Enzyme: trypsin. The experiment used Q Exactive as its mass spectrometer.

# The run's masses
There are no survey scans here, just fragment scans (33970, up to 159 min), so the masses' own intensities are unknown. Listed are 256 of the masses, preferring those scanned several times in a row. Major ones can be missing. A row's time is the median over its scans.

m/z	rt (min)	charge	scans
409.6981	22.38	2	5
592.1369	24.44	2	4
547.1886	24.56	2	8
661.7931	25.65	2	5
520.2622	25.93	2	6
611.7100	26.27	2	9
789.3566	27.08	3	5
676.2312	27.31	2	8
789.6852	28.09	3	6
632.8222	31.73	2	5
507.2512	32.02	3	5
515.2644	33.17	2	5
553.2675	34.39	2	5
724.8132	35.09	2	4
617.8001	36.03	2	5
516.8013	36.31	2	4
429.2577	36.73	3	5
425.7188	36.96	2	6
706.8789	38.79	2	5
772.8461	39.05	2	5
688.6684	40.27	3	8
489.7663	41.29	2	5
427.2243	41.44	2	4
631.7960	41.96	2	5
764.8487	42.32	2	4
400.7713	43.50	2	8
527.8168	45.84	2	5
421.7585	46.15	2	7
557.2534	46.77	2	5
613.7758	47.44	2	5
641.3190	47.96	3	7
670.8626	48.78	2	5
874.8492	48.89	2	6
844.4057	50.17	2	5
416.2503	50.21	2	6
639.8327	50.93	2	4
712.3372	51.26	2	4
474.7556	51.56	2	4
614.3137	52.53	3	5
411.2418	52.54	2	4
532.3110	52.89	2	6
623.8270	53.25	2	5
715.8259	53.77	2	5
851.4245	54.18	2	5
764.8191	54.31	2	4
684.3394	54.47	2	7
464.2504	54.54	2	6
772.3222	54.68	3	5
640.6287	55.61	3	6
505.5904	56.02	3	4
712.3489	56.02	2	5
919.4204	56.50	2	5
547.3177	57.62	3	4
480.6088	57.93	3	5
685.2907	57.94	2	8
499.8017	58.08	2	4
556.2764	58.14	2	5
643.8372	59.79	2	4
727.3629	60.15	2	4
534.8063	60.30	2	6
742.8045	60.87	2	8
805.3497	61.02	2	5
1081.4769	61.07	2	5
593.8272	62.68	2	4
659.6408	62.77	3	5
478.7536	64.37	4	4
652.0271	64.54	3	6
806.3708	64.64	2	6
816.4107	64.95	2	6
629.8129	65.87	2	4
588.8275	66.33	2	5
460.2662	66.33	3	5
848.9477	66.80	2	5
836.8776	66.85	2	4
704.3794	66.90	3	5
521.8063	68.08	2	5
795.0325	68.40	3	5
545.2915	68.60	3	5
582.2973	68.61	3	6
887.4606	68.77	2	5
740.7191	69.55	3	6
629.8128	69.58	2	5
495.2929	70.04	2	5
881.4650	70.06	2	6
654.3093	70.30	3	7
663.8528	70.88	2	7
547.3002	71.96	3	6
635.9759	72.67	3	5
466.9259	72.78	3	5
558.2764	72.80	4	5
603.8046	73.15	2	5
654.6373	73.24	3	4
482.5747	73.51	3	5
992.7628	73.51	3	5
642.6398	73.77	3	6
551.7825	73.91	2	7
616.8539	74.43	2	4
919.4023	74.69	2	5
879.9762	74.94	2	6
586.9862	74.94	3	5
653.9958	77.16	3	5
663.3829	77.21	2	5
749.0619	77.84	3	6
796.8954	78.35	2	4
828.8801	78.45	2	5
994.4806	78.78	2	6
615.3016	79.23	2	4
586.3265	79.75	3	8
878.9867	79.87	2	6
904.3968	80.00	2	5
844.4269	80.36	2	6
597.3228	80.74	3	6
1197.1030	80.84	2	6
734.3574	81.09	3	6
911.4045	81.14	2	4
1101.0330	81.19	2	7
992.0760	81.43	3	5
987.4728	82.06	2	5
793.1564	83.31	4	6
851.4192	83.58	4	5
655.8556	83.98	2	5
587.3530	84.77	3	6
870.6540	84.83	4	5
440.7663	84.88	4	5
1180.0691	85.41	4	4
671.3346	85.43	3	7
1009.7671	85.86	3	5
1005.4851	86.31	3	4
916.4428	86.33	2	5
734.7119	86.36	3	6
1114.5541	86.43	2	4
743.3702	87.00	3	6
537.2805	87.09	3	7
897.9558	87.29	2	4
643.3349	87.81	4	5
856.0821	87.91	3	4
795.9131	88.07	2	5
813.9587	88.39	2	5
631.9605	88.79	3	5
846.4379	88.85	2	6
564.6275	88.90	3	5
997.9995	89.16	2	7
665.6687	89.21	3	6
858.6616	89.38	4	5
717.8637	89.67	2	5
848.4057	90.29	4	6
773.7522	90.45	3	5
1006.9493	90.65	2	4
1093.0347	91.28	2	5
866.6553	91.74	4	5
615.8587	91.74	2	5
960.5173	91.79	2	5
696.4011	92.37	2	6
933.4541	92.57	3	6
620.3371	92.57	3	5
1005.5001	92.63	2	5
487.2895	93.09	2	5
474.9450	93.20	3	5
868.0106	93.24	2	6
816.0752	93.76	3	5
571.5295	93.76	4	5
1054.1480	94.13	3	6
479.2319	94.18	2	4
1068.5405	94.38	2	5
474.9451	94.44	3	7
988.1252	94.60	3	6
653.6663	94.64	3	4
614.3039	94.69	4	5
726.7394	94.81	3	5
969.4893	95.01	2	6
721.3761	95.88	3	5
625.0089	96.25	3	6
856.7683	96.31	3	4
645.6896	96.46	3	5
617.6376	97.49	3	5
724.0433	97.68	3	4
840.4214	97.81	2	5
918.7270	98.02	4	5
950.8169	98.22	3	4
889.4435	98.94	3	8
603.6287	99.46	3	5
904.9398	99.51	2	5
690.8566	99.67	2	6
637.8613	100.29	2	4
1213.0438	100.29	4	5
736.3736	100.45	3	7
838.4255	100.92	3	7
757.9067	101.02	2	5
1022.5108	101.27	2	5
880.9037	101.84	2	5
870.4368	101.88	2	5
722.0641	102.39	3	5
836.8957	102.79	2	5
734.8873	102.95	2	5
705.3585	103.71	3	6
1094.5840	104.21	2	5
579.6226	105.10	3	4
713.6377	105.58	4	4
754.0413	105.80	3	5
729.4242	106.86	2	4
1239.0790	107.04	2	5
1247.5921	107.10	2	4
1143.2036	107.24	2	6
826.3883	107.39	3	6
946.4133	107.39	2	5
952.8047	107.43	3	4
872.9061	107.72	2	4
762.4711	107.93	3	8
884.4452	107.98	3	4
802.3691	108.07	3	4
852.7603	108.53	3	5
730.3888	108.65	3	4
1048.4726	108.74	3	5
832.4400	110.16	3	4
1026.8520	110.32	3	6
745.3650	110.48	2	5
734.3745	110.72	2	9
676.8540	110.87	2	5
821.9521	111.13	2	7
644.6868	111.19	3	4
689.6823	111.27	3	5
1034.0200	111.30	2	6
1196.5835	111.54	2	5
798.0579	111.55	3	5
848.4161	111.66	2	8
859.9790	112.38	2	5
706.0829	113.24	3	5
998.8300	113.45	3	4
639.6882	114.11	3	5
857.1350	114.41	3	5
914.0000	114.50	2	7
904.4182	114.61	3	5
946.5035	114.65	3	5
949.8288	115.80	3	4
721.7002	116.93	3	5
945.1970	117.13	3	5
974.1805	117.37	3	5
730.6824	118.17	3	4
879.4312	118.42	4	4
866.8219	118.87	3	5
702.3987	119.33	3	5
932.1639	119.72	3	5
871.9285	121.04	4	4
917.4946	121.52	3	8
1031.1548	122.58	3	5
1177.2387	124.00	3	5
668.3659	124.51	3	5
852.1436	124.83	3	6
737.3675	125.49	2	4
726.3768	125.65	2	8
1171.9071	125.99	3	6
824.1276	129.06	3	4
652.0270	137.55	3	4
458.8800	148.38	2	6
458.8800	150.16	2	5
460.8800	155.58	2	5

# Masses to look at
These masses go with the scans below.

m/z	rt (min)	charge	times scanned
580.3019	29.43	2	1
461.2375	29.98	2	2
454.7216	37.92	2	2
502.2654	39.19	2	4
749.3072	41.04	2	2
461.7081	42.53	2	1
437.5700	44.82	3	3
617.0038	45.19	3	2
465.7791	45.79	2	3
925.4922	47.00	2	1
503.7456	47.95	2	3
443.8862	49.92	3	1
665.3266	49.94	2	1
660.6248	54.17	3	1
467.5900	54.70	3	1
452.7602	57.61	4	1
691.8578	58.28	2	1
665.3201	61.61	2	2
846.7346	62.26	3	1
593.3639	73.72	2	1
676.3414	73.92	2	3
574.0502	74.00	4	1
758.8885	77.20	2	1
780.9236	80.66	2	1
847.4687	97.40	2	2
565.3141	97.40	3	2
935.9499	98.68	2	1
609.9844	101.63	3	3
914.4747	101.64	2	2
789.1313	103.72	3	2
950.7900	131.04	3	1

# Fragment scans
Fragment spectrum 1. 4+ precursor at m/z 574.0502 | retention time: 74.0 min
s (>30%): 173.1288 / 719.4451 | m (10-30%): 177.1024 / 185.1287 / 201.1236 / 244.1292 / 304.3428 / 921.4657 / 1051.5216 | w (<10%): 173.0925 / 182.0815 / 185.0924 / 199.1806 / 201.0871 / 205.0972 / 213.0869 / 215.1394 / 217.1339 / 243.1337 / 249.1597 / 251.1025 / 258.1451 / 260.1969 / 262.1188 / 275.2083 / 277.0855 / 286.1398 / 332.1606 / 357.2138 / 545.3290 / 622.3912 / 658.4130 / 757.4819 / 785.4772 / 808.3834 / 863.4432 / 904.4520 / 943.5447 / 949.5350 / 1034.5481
Annotation: 185.1287: b2 | 275.2083: y2 | 332.1606: int. PFS | 622.3912: y5 | 719.4451: y6 | 921.4657: b8 | 949.5350: y8 | 1034.5481: b9
Likeliest peptide: IAEVEHLELYM(+15.99)ETPFSLKK 90%

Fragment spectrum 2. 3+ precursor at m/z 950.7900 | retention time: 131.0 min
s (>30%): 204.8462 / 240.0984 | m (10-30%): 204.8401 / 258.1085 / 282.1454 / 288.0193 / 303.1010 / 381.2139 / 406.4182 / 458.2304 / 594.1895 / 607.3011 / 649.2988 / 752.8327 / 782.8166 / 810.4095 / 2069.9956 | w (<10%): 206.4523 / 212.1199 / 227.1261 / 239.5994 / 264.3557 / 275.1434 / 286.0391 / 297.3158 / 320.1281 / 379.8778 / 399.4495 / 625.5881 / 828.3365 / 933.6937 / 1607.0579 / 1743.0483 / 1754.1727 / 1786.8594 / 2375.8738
Annotation: -
Likeliest peptide: no confident match

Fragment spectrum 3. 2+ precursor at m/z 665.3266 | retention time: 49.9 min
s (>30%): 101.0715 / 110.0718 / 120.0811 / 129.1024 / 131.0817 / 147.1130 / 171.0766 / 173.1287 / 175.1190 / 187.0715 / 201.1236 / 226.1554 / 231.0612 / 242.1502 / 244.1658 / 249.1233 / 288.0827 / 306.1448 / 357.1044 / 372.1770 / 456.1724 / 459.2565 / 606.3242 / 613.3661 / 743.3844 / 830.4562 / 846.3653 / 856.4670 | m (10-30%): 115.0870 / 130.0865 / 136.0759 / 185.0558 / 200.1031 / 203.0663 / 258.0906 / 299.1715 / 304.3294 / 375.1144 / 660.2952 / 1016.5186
Annotation: 110.0718: H immonium | 120.0811: F immonium | 129.1024: y1-18 | 130.0865: y1-17 | 147.1130: y1 | 203.0663: a2 | 226.1554: y2-18 | 231.0612: b2 | 244.1658: y2 | 249.1233: int. FT | 288.0827: b3 | 357.1044: b4-18 | 375.1144: b4 | 456.1724: b5-18 | 459.2565: y4 | 606.3242: y5 | 743.3844: y6 | 856.4670: y7
Likeliest peptide: DDGSVIHFTNPK 99%

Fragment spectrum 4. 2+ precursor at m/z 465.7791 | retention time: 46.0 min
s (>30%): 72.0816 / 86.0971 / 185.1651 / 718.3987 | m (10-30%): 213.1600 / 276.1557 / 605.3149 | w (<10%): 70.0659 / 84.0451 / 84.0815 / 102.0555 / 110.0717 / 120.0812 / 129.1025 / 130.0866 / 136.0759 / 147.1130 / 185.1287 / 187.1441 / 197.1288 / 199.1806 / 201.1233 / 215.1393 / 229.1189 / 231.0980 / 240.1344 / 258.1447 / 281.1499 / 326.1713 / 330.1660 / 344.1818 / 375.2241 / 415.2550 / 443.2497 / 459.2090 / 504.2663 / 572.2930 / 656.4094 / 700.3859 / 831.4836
Annotation: 72.0816: V immonium | 84.0451: E-18 immonium | 84.0815: K-17 immonium | 86.0971: L/I immonium | 102.0555: E immonium | 129.1025: y1-18 | 130.0866: y1-17 | 147.1130: y1 | 185.1651: a2 | 187.1441: int. LT-28 | 197.1288: int. LT-18 | 201.1233: int. EV-28 | 213.1600: b2 | 215.1393: int. LT | 229.1189: int. EV | 231.0980: int. TE | 258.1447: y2-18 | 276.1557: y2 | 326.1713: int. LTE-18 | 330.1660: int. TEV | 344.1818: int. LTE | 375.2241: y3 | 443.2497: int. LTEV | 459.2090: int. TEVE | 504.2663: y4 | 605.3149: y5 | 700.3859: y6-18 | 718.3987: y6 | 831.4836: y7
Likeliest peptide: VILTEVEK 99%

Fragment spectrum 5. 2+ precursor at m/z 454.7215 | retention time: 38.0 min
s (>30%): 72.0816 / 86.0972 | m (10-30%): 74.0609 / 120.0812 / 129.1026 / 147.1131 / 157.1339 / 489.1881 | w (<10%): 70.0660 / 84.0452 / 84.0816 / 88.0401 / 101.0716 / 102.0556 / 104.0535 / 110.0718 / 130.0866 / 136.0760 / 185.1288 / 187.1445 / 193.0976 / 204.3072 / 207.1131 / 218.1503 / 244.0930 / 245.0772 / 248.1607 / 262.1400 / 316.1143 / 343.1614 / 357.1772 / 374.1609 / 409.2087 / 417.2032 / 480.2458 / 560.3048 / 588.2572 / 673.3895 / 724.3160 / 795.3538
Annotation: 84.0452: E-18 immonium | 84.0816: K-17 immonium | 86.0972: L/I immonium | 88.0401: D immonium | 102.0556: E immonium | 120.0812: F immonium | 129.1026: y1-18 | 130.0866: y1-17 | 147.1131: y1 | 157.1339: a2 | 185.1288: b2 | 245.0772: int. DE | 262.1400: y2 | 316.1143: int. ADE | 409.2087: y3 | 480.2458: y4 | 724.3160: y6 | 795.3538: y7
Likeliest peptide: LADEAFDK 99%

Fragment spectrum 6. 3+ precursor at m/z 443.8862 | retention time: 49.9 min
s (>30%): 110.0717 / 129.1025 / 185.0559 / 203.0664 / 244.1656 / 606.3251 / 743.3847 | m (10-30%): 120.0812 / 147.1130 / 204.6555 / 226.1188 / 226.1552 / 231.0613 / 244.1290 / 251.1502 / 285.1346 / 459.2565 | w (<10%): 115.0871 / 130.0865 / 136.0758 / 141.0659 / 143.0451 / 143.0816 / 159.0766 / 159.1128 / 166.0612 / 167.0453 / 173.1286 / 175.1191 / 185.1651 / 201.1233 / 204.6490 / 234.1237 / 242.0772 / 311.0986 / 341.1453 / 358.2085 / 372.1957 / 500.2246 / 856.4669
Same neutral mass as scan 3, in a different charge state and at about the same time. Recurring here: that scan's b2, y1, y2, y4, y5, y6 and y7.
Annotation: 110.0717: H immonium | 120.0812: F immonium | 129.1025: y1-18 | 130.0865: y1-17 | 147.1130: y1 | 203.0664: a2 | 226.1188: int. GSV-18 | 226.1552: y2-18 | 231.0613: b2 | 244.1290: int. GSV | 244.1656: y2 | 251.1502: int. IH | 285.1346: int. HF | 358.2085: y3 | 372.1957: y6^2 | 459.2565: y4 | 500.2246: int. HFTN | 606.3251: y5 | 743.3847: y6 | 856.4669: y7
Likeliest peptide: DDGSVIHFTNPK 99%

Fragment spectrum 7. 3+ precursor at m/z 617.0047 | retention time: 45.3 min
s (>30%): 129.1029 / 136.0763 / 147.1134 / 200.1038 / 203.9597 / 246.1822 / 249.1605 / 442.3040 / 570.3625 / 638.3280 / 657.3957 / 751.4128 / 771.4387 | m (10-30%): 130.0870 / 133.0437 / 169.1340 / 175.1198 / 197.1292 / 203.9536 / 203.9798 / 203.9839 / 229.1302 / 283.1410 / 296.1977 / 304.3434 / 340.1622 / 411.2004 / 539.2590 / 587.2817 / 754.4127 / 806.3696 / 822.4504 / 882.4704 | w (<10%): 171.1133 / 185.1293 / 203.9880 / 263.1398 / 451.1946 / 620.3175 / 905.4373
Annotation: 129.1029: y1-18 | 130.0870: y1-17 | 147.1134: y1 | 169.1340: int. PV-28 | 171.1133: int. AV | 185.1293: int. IA | 197.1292: int. PV | 200.1038: int. QA | 246.1822: y2 | 283.1410: int. PGQ | 296.1977: int. PVV | 340.1622: b4 | 411.2004: int. PGQQ | 442.3040: y4 | 451.1946: b5-17 | 539.2590: b6 | 570.3625: y6 | 620.3175: b7-18 | 638.3280: b7 | 657.3957: y7 | 751.4128: b8 | 754.4127: y8-17 | 771.4387: y8 | 822.4504: b9 | 882.4704: y9-17
Likeliest peptide: GPGQQAVIAQQNSGAPVVK 99%

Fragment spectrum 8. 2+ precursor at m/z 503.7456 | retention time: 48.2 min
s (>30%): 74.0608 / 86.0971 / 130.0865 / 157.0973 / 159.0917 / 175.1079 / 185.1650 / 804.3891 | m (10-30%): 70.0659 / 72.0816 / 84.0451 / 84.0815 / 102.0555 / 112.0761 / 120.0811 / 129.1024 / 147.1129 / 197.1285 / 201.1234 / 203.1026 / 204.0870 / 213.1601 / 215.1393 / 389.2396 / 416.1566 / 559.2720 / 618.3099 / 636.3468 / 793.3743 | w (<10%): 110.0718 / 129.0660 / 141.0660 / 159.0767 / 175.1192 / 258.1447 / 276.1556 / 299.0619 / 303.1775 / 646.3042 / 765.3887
Annotation: 74.0608: a1 | 84.0451: E-18 immonium | 84.0815: K-17 immonium | 86.0971: L/I immonium | 102.0555: E immonium | 129.1024: y1-18 | 130.0865: y1-17 | 147.1129: y1 | 159.0917: W immonium | 175.1079: a2 | 203.1026: b2 | 258.1447: y2-18 | 276.1556: y2 | 389.2396: y3 | 416.1566: int. WND | 618.3099: y5 | 804.3891: y6
Likeliest peptide: TTWNDLEK 99%

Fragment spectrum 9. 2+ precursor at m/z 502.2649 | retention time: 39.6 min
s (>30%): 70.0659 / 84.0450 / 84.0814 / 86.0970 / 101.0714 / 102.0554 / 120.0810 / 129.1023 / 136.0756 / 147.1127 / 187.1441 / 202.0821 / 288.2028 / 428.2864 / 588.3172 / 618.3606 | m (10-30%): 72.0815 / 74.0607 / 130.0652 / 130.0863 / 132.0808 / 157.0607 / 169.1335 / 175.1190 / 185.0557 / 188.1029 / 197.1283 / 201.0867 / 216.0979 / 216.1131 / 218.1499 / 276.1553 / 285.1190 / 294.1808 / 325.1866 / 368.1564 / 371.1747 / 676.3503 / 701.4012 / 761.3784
Annotation: 70.0659: P immonium | 72.0815: V immonium | 84.0450: E-18 immonium | 84.0814: K-17 immonium | 101.0714: a1 | 102.0554: E immonium | 120.0810: F immonium | 129.1023: y1-18 | 130.0863: y1-17 | 147.1127: y1 | 294.1808: y2 | 325.1866: int. PVQ | 368.1564: b4-18 | 618.3606: y5
Likeliest peptide: QGAEPVQFK 90%

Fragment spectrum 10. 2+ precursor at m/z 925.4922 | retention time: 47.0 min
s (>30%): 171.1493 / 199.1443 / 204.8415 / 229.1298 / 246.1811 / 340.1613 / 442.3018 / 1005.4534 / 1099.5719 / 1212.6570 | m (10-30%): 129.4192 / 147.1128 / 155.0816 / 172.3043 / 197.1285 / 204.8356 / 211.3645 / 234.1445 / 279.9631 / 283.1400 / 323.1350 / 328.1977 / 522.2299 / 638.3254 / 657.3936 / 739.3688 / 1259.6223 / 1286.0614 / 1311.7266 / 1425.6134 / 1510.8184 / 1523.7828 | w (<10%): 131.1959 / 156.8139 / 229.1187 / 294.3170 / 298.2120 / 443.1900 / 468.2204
Relative to scan 7, this peptide measures about 0.98 Da heavier. The peaks in common include scan 7's b4, b7, y1, y2, y4 and y7.
Annotation: 147.1128: y1 | 155.0816: b2 | 171.1493: int. VV-28 | 197.1285: int. PV | 199.1443: int. VV | 246.1811: y2 | 283.1400: int. PGQ | 323.1350: b4-17 | 340.1613: b4 | 442.3018: y4 | 443.1900: int. AQQN(+0.98) | 468.2204: b5 | 522.2299: b6-17 | 638.3254: b7 | 657.3936: y7 | 1099.5719: y11 | 1212.6570: y12 | 1311.7266: y13 | 1510.8184: y15
Likeliest peptide: GPGQQAVIAQQN(+0.98)SGAPVVK 50% or GPGQQAVIAQ(+0.98)QNSGAPVVK 25% or GPGQQAVIAQQ(+0.98)NSGAPVVK 20%
These differ only in where the modification sits.

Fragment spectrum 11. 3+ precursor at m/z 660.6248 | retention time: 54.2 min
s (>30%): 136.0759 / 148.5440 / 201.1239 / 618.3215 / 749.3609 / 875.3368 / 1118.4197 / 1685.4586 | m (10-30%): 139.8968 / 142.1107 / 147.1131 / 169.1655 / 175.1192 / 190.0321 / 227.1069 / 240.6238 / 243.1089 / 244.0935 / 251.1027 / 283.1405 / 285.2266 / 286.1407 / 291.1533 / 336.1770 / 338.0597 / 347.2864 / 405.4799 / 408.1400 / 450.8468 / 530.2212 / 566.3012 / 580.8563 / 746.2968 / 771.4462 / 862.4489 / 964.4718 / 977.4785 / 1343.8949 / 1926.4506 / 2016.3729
Annotation: 175.1192: y1 | 244.0935: int. AGD | 286.1407: int. GDL | 530.2212: b4 | 618.3215: y5 | 746.2968: b6 | 749.3609: y6 | 862.4489: y7 | 875.3368: b7 | 977.4785: y8 | 1118.4197: b10
Likeliest peptide: REEDSEEAGDLMNESIR 99%

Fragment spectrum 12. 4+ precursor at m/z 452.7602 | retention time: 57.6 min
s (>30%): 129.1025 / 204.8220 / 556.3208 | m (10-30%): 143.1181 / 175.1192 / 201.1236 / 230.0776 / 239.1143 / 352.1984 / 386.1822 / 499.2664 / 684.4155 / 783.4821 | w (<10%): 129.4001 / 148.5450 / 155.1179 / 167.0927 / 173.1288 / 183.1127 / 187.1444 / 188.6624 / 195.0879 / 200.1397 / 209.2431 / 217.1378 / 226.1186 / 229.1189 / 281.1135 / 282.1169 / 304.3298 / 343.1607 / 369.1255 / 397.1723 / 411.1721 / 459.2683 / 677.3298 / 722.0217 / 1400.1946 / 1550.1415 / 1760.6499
Annotation: 175.1192: y1 | 187.1444: a2 | 343.1607: int. NDL | 352.1984: b3 | 386.1822: int. THF | 459.2683: y4 | 499.2664: b4 | 556.3208: y5 | 684.4155: y6 | 783.4821: y7
Likeliest peptide: ITHFLANDLVKPGQVR 90%

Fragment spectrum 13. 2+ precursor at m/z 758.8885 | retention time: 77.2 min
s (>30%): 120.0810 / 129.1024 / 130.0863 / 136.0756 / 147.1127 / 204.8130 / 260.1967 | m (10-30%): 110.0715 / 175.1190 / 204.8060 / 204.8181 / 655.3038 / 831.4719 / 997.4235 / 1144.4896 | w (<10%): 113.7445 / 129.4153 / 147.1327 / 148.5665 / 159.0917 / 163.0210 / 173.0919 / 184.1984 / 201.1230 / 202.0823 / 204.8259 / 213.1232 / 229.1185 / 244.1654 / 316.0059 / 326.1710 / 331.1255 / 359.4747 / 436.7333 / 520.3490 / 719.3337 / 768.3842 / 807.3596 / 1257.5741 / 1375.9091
Annotation: 120.0810: F immonium | 129.1024: y1-18 | 130.0863: y1-17 | 136.0756: Y immonium | 147.1127: y1 | 260.1967: y2 | 520.3490: y4 | 719.3337: b6 | 997.4235: b8 | 1144.4896: b9 | 1257.5741: b10
Likeliest peptide: KGEEQFYDFIIK 90%

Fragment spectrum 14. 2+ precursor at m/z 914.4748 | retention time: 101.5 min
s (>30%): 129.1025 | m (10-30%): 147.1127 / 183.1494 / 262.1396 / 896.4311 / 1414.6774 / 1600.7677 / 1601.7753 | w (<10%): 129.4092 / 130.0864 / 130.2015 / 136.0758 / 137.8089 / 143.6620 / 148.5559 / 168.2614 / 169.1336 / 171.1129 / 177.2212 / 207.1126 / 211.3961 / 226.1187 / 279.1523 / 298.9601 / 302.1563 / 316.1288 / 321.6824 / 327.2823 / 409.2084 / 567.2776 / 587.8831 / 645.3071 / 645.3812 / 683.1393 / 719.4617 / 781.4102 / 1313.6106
Annotation: 129.1025: y1-18 | 130.0864: y1-17 | 147.1127: y1 | 262.1396: y2 | 409.2084: y3 | 567.2776: y5 | 781.4102: y7 | 896.4311: y8 | 1414.6774: y12 | 1600.7677: y14 | 1601.7753: y14 M+1
Likeliest peptide: KVSVEEFIDTLSAFDK 99%

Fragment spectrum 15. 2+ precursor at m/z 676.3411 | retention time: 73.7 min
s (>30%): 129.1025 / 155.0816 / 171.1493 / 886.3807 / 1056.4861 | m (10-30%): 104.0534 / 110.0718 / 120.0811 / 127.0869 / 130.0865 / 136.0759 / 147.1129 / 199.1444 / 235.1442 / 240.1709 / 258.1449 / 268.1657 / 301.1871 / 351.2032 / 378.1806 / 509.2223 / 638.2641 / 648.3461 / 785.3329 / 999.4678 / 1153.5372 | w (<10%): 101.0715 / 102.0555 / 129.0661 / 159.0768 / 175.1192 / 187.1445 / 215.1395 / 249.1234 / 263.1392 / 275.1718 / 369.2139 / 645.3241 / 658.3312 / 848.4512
Annotation: 101.0715: Q immonium | 102.0555: E immonium | 104.0534: M immonium | 120.0811: F immonium | 127.0869: int. PG-28 | 129.1025: y1-18 | 130.0865: y1-17 | 147.1129: y1 | 155.0816: int. PG | 171.1493: a2 | 187.1445: int. LT-28 | 199.1444: b2 | 215.1395: int. LT | 249.1234: int. TF | 258.1449: y2-17 | 268.1657: int. PGL | 275.1718: y2 | 369.2139: int. PGLT | 378.1806: y3 | 509.2223: y4 | 638.2641: y5 | 645.3241: int. PGLTFE | 785.3329: y6 | 886.3807: y7 | 999.4678: y8 | 1056.4861: y9 | 1153.5372: y10
Likeliest peptide: VVPGLTFEMCQK 99%

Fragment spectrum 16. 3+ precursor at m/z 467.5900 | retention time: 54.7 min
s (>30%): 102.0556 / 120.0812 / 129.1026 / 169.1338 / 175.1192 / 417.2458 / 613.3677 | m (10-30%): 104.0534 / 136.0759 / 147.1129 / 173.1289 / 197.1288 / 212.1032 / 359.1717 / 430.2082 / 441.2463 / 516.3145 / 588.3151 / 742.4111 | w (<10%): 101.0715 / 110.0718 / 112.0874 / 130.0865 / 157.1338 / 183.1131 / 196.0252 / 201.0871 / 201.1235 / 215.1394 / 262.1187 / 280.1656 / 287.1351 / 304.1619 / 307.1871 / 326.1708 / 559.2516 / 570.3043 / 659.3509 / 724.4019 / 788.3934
Annotation: 102.0556: E immonium | 112.0874: R-17 immonium | 120.0812: F immonium | 169.1338: int. PV-28 | 175.1192: y1 | 197.1288: int. PV | 201.0871: int. AE | 212.1032: int. PN | 262.1187: int. NF | 287.1351: y2-17 | 304.1619: y2 | 307.1871: y5^2 | 326.1708: int. EPV | 359.1717: int. PNF | 417.2458: y3 | 430.2082: int. PNFA | 441.2463: b4 | 516.3145: y4 | 559.2516: int. PNFAE | 570.3043: b5-18 | 588.3151: b5 | 613.3677: y5 | 659.3509: b6 | 724.4019: y6-18 | 742.4111: y6 | 788.3934: b7
Likeliest peptide: KTPNFAEPVLER 99%

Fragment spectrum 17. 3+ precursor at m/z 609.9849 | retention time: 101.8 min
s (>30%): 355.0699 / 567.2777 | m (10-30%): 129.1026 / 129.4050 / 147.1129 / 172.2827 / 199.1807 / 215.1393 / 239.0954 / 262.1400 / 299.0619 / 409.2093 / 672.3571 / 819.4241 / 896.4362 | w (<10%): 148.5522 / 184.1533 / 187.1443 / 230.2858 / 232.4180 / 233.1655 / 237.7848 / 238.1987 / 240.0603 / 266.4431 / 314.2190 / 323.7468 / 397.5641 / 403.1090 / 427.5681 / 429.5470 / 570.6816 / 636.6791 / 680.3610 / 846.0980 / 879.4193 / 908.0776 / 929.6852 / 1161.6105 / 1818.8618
The same neutral mass as scan 14, at another charge and at about the same time. The peaks in common include scan 14's y1, y2, y3, y5 and y8.
Annotation: 129.1026: y1-18 | 147.1129: y1 | 262.1400: y2 | 409.2093: y3 | 567.2777: y5 | 672.3571: b6 | 680.3610: y6 | 819.4241: b7 | 896.4362: y8
Likeliest peptide: KVSVEEFIDTLSAFDK 99%

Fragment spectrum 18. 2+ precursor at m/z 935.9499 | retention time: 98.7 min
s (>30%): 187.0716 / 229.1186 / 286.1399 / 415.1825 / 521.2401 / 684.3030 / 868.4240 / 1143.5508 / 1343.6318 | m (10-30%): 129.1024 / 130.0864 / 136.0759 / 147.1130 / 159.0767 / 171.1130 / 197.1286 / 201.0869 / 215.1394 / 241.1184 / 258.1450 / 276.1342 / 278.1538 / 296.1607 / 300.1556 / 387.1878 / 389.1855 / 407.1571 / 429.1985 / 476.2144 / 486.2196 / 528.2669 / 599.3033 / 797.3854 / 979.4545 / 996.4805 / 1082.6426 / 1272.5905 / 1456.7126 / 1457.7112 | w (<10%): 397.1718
Annotation: 129.1024: y1-18 | 130.0864: y1-17 | 136.0759: Y immonium | 147.1130: y1 | 159.0767: a2 | 171.1130: int. AV | 187.0716: b2 | 201.0869: int. AE | 229.1186: int. VE | 258.1450: a3 | 276.1342: int. FQ | 278.1538: y2 | 286.1399: b3 | 300.1556: int. AVE | 387.1878: a4 | 389.1855: y3-18 | 397.1718: b4-18 | 407.1571: int. YNE | 415.1825: b4 | 476.2144: int. AEFQ | 521.2401: y4 | 528.2669: b5 | 599.3033: b6 | 684.3030: y5 | 797.3854: y6 | 868.4240: y7 | 979.4545: y8-17 | 996.4805: y8 | 1143.5508: y9 | 1272.5905: y10 | 1343.6318: y11 | 1456.7126: y12 | 1457.7112: y12 M+1
Likeliest peptide: DAVEIAEFQAIYNEMK 99%

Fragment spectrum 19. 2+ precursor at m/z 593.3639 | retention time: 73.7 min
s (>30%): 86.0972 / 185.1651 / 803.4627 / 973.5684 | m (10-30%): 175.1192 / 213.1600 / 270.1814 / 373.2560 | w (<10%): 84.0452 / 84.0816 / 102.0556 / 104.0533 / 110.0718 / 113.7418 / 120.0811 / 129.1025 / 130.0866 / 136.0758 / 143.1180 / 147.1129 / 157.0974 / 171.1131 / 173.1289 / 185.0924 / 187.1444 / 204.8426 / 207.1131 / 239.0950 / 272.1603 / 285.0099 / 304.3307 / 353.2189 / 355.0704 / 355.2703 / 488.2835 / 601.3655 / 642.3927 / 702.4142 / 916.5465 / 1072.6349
Annotation: 86.0972: L/I immonium | 129.1025: int. VG-28 | 143.1180: int. GI-28 | 157.0974: int. VG | 171.1131: int. GI | 175.1192: y1 | 185.1651: a2 | 213.1600: b2 | 270.1814: b3 | 272.1603: int. GIT | 373.2560: y3 | 488.2835: y4 | 601.3655: y5 | 702.4142: y6 | 803.4627: y7 | 916.5465: y8 | 973.5684: y9 | 1072.6349: y10
Likeliest peptide: IVGITTLDVVR 99%

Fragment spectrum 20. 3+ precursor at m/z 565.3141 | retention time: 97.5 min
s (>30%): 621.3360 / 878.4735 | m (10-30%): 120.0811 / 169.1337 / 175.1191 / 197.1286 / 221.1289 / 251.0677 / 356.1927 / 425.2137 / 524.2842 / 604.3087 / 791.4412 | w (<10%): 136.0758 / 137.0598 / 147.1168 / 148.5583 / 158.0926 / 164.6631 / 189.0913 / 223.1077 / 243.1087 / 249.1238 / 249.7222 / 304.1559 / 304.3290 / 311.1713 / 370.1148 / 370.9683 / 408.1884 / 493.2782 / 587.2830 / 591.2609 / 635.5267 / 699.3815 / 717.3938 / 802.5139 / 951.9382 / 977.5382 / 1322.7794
Annotation: 120.0811: F immonium | 136.0758: Y immonium | 158.0926: y1-17 | 169.1337: int. PV-28 | 175.1191: y1 | 197.1286: int. PV | 221.1289: a2 | 243.1087: int. NQ | 249.1238: b2 | 311.1713: y5^2 | 356.1927: int. LNQ | 408.1884: y3-17 | 425.2137: y3 | 524.2842: y4 | 587.2830: b5-17 | 604.3087: b5 | 621.3360: y5 | 699.3815: b6-18 | 717.3938: b6 | 791.4412: y7 | 878.4735: y8 | 977.5382: y9
Likeliest peptide: TFLNQLVSGLPVSYR 99%

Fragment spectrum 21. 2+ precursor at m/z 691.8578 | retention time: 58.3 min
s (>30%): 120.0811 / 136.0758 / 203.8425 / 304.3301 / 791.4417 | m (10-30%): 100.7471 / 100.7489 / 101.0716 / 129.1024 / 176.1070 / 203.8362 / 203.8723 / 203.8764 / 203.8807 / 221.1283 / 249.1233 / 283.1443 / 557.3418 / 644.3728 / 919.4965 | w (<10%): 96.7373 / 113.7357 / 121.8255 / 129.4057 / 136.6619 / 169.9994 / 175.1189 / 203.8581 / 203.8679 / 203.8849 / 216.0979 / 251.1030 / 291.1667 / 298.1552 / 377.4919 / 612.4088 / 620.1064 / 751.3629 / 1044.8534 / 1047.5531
Annotation: 101.0716: Q immonium | 120.0811: F immonium | 175.1189: y1 | 221.1283: a2 | 249.1233: b2 | 557.3418: y5 | 644.3728: y6 | 791.4417: y7 | 919.4965: y8 | 1047.5531: y9
Likeliest peptide: FTSQQFSPVSVR 99%

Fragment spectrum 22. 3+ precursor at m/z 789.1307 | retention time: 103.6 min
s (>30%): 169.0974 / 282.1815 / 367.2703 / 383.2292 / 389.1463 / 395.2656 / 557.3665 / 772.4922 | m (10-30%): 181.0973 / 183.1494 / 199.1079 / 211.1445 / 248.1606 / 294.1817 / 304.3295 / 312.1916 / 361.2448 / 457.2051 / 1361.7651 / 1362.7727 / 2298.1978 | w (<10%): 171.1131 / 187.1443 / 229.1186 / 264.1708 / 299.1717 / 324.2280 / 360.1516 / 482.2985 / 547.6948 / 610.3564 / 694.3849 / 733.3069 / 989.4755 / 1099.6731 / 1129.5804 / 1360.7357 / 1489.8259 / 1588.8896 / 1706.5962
Annotation: 169.0974: b2 | 171.1131: int. AV | 181.0973: int. PT-18 | 183.1494: int. PL-28 | 199.1079: int. PT | 211.1445: int. PL | 248.1606: y2 | 264.1708: b3-18 | 282.1815: b3 | 294.1817: int. LPT-18 | 299.1717: int. AVQ | 312.1916: int. LPT | 324.2280: int. PLL | 361.2448: y3 | 367.2703: a4 | 383.2292: int. PTIA | 395.2656: b4 | 482.2985: int. PTIAV | 557.3665: y5 | 610.3564: int. PTIAVQ | 772.4922: y7 | 1099.6731: y10 | 1361.7651: y12 | 1362.7727: y12 M+1 | 1489.8259: y13 | 1588.8896: y14
Likeliest peptide: APLLPTIAVQFDDVISKPVLTK 99%

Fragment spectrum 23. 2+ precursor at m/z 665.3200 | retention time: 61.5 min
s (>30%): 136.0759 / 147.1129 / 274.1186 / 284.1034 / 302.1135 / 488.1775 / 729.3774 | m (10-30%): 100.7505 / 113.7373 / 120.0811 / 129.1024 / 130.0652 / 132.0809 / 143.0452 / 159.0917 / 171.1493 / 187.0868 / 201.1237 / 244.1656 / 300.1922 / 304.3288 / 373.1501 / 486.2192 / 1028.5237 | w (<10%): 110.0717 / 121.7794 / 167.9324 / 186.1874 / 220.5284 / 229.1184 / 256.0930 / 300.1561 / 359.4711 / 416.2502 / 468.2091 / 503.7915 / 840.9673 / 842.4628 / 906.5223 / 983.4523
Annotation: 129.1024: y1-18 | 147.1129: y1 | 159.0917: W immonium | 201.1237: int. DI-28 | 229.1184: int. DI | 244.1656: y2 | 274.1186: a2 | 284.1034: b2-18 | 300.1561: int. ADI | 302.1135: b2 | 373.1501: b3 | 416.2502: y4 | 486.2192: int. PTDTA | 488.1775: b4 | 729.3774: y7 | 842.4628: y8 | 1028.5237: y10
Likeliest peptide: DWADIPTDTAPK 99%

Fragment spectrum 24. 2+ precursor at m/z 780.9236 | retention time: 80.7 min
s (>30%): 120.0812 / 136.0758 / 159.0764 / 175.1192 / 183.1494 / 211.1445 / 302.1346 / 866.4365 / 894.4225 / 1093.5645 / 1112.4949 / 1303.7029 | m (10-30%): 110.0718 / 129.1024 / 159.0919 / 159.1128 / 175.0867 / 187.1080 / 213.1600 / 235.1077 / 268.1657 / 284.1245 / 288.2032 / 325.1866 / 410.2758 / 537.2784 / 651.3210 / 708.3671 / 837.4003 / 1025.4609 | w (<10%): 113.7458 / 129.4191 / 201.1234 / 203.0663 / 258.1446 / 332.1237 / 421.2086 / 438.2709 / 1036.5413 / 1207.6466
Annotation: 120.0812: F immonium | 159.0764: b2 | 175.1192: y1 | 258.1446: b3 | 268.1657: int. AVP | 288.2032: y2 | 325.1866: int. PLGG | 438.2709: int. PLGGL | 708.3671: y6 | 866.4365: y8 | 1036.5413: y10 | 1093.5645: y11 | 1303.7029: y13
Likeliest peptide: SAVPLGGLGTGSFELR 99%

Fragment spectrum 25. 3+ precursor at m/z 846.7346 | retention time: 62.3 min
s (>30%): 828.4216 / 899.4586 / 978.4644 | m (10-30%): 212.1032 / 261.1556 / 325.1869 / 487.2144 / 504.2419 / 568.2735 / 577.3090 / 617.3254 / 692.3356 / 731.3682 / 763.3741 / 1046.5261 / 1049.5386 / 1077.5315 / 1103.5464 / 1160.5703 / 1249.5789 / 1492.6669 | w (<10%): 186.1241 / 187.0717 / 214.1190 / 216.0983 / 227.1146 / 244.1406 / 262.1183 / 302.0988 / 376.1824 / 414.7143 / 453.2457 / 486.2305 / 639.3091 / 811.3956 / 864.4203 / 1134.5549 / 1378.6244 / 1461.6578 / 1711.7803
Annotation: 186.1241: int. NV-28 | 187.0717: int. DA | 212.1032: int. PN | 214.1190: int. NV | 216.0983: int. TN | 227.1146: b2-17 | 244.1406: b2 | 261.1556: y2 | 262.1183: int. GGF | 302.0988: int. GDE | 325.1869: int. PNI | 376.1824: y3 | 414.7143: y7^2 | 453.2457: int. PNIQ | 486.2305: y4-18 | 487.2144: y4-17 | 504.2419: y4 | 568.2735: int. PNIQD | 577.3090: b5 | 617.3254: y5 | 692.3356: b6 | 731.3682: y6 | 763.3741: b7 | 811.3956: y7-17 | 828.4216: y7 | 864.4203: b8 | 899.4586: y8 | 978.4644: b9 | 1046.5261: y9 | 1049.5386: a10 | 1077.5315: b10 | 1103.5464: y10 | 1134.5549: b11 | 1160.5703: y11 | 1249.5789: b12 | 1378.6244: b13 | 1461.6578: y14 | 1492.6669: b15
Likeliest peptide: SRYGIDATNVGDEGGFAPNIQDNK 99%

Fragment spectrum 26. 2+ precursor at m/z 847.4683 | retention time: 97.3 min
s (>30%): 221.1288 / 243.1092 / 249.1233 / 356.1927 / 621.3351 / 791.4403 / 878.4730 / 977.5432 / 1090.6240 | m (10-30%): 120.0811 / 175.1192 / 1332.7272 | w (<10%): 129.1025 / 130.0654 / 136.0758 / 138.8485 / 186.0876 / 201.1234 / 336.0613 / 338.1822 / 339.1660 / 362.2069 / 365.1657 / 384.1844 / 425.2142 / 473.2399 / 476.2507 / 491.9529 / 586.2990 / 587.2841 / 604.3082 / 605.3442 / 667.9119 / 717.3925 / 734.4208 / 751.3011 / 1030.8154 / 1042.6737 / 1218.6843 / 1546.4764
The same neutral mass as scan 20, in a different charge state and at about the same time. The peaks in common include that scan's b5, b6, y1, y3, y5, y7, y8 and y9.
Annotation: 120.0811: F immonium | 136.0758: Y immonium | 175.1192: y1 | 221.1288: a2 | 243.1092: int. NQ | 249.1233: b2 | 338.1822: y2 | 356.1927: int. LNQ | 362.2069: b3 | 425.2142: y3 | 476.2507: b4 | 586.2990: b5-18 | 587.2841: b5-17 | 604.3082: b5 | 621.3351: y5 | 717.3925: b6 | 734.4208: y6 | 791.4403: y7 | 878.4730: y8 | 977.5432: y9 | 1090.6240: y10 | 1218.6843: y11 | 1332.7272: y12
Likeliest peptide: TFLNQLVSGLPVSYR 99%

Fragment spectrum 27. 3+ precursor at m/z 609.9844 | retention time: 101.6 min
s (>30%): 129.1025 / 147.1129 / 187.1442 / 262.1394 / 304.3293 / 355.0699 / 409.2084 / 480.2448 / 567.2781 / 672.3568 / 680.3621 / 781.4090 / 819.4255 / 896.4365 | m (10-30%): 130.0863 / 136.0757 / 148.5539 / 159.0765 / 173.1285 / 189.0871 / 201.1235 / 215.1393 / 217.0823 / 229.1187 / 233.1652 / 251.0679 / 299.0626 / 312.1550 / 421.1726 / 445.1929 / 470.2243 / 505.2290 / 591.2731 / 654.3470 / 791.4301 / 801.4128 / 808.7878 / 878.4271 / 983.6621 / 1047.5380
Same precursor as scan 17 and at about the same time. The peaks in common include that scan's b6, b7, y1, y2, y3, y5, y6 and y8.
Annotation: 129.1025: y1-18 | 130.0863: y1-17 | 147.1129: y1 | 159.0765: int. SA | 173.1285: int. LS-28 | 187.1442: int. TL-28 | 189.0871: int. DT-28 | 201.1235: int. LS | 215.1393: int. TL | 217.0823: int. DT | 229.1187: int. VE | 262.1394: y2 | 409.2084: y3 | 421.1726: int. SAFD | 445.1929: int. SVEE | 480.2448: y4 | 505.2290: int. VEEF | 567.2781: y5 | 654.3470: b6-18 | 672.3568: b6 | 680.3621: y6 | 781.4090: y7 | 791.4301: a7 | 801.4128: b7-18 | 819.4255: b7 | 878.4271: y8-18 | 896.4365: y8 | 1047.5380: b9
Likeliest peptide: KVSVEEFIDTLSAFDK 99%

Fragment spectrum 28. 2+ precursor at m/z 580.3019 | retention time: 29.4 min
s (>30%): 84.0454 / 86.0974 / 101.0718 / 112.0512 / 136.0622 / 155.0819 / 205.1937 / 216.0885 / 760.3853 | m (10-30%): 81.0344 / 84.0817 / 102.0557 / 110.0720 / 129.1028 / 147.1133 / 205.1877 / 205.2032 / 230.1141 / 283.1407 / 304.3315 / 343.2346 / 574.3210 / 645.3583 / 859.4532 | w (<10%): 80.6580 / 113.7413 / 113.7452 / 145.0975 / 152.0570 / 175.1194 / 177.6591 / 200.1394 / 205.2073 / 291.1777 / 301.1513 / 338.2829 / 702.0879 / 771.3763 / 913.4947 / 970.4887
Annotation: 84.0454: Q-17 immonium | 84.0817: K-17 immonium | 101.0718: Q immonium | 129.1028: y1-18 | 145.0975: a2 | 147.1133: y1 | 155.0819: b2-18 | 283.1407: b3-18 | 301.1513: b3 | 343.2346: y3 | 574.3210: y6 | 645.3583: y7 | 760.3853: y8 | 859.4532: y9 | 970.4887: y10-17
Likeliest peptide: ATQVDAGSSPVK 99%

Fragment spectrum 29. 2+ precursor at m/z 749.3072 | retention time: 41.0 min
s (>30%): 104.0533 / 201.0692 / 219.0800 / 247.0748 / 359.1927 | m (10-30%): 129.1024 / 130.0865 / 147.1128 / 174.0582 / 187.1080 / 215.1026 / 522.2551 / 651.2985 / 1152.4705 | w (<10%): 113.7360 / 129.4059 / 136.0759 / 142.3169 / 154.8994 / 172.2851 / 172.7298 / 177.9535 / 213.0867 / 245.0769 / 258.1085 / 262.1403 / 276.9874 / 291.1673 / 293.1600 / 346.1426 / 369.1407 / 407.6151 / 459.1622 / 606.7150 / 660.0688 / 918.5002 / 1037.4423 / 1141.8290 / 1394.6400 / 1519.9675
Annotation: 104.0533: M immonium | 129.1024: y1-18 | 130.0865: y1-17 | 136.0759: Y immonium | 147.1128: y1 | 187.1080: int. DV-28 | 213.0867: int. PD | 215.1026: int. DV | 219.0800: a2 | 245.0769: int. DE | 247.0748: b2 | 258.1085: int. EQ | 262.1403: y2 | 346.1426: b3 | 359.1927: y3 | 522.2551: y4 | 651.2985: y5 | 1037.4423: y8 | 1152.4705: y9
Likeliest peptide: MDVDEEQEYPDK 99%

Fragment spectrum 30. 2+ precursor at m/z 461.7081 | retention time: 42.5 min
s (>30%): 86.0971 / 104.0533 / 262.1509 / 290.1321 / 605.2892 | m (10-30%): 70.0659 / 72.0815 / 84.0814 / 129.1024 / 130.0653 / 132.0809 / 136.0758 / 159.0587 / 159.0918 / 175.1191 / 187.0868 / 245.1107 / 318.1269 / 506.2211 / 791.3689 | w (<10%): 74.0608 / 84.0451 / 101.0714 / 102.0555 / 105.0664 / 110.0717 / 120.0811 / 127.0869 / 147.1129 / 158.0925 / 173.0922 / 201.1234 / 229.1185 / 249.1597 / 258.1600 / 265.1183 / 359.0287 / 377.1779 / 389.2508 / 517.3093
Annotation: 72.0815: V immonium | 84.0451: E-18 immonium | 102.0555: E immonium | 104.0533: M immonium | 158.0925: y1-17 | 159.0918: W immonium | 175.1191: y1 | 201.1234: int. VE-28 | 229.1185: int. VE | 262.1509: y2 | 290.1321: a2 | 318.1269: b2 | 377.1779: y3 | 506.2211: y4 | 605.2892: y5 | 791.3689: y6
Likeliest peptide: MWVEDSR 99%

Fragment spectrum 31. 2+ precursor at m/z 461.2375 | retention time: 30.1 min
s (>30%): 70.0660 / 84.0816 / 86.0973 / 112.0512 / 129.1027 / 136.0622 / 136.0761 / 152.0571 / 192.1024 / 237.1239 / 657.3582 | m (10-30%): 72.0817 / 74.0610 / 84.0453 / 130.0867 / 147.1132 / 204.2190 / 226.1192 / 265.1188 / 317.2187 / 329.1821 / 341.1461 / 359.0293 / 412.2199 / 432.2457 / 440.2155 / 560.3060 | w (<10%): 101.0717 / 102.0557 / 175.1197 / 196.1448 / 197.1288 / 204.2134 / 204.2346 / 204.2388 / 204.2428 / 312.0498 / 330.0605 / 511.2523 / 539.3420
Annotation: 70.0660: P immonium | 72.0817: V immonium | 74.0610: T immonium | 84.0453: Q-17 immonium | 84.0816: K-17 immonium | 101.0717: Q immonium | 129.1027: y1-18 | 130.0867: y1-17 | 136.0761: Y immonium | 147.1132: y1 | 226.1192: int. PQ | 237.1239: a2 | 265.1188: b2 | 317.2187: y3 | 329.1821: y6^2 | 341.1461: int. PQD | 432.2457: y4 | 440.2155: int. PQDV | 511.2523: int. PQDVA | 560.3060: y5 | 657.3582: y6
Likeliest peptide: YTPQDVAK 99%

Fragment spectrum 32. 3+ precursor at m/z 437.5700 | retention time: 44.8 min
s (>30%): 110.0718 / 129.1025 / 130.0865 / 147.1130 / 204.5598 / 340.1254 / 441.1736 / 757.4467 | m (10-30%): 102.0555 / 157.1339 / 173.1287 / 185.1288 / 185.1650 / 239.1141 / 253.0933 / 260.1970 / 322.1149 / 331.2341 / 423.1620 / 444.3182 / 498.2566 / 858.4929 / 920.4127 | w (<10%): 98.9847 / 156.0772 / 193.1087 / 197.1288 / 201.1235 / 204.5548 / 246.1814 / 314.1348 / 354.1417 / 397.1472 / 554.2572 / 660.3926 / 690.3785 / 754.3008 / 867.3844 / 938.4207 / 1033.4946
Annotation: 102.0555: E immonium | 110.0718: H immonium | 129.1025: y1-18 | 130.0865: y1-17 | 147.1130: y1 | 157.1339: int. LA-28 | 173.1287: a2 | 185.1288: int. LA | 201.1235: b2 | 239.1141: int. HT | 253.0933: int. DH | 260.1970: y2 | 314.1348: int. PSE | 322.1149: int. SDH-18 | 331.2341: y3 | 340.1254: int. SDH | 354.1417: int. DHT | 441.1736: int. SDHT | 444.3182: y4 | 498.2566: int. PSELA | 554.2572: b5 | 660.3926: y6 | 757.4467: y7 | 858.4929: y8 | 867.3844: b8 | 1033.4946: b10-18
Likeliest peptide: ISDHTPSELAIK 99%

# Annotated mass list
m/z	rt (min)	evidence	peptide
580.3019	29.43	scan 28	ATQVDAGSSPVK
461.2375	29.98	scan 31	YTPQDVAK
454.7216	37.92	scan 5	LADEAFDK
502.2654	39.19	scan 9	QGAEPVQFK
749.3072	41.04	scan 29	MDVDEEQEYPDK
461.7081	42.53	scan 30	MWVEDSR
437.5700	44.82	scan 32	ISDHTPSELAIK
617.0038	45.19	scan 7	GPGQQAVIAQQNSGAPVVK
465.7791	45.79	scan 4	VILTEVEK
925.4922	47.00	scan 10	GPGQQAVIAQQN(+0.98)SGAPVVK (site uncertain)
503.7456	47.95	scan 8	TTWNDLEK
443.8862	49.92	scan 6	DDGSVIHFTNPK
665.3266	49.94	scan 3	DDGSVIHFTNPK
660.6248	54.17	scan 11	REEDSEEAGDLMNESIR
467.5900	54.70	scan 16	KTPNFAEPVLER
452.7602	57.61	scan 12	ITHFLANDLVKPGQVR
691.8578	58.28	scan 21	FTSQQFSPVSVR
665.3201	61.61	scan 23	DWADIPTDTAPK
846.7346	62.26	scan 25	SRYGIDATNVGDEGGFAPNIQDNK
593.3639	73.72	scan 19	IVGITTLDVVR
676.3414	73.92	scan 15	VVPGLTFEMCQK
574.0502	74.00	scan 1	IAEVEHLELYM(+15.99)ETPFSLKK
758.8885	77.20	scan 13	KGEEQFYDFIIK
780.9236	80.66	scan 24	SAVPLGGLGTGSFELR
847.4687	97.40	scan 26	TFLNQLVSGLPVSYR
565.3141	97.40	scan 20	TFLNQLVSGLPVSYR
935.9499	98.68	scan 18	DAVEIAEFQAIYNEMK
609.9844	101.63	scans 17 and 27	KVSVEEFIDTLSAFDK
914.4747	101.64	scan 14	KVSVEEFIDTLSAFDK
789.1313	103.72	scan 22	APLLPTIAVQFDDVISKPVLTK
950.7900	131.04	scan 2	unassigned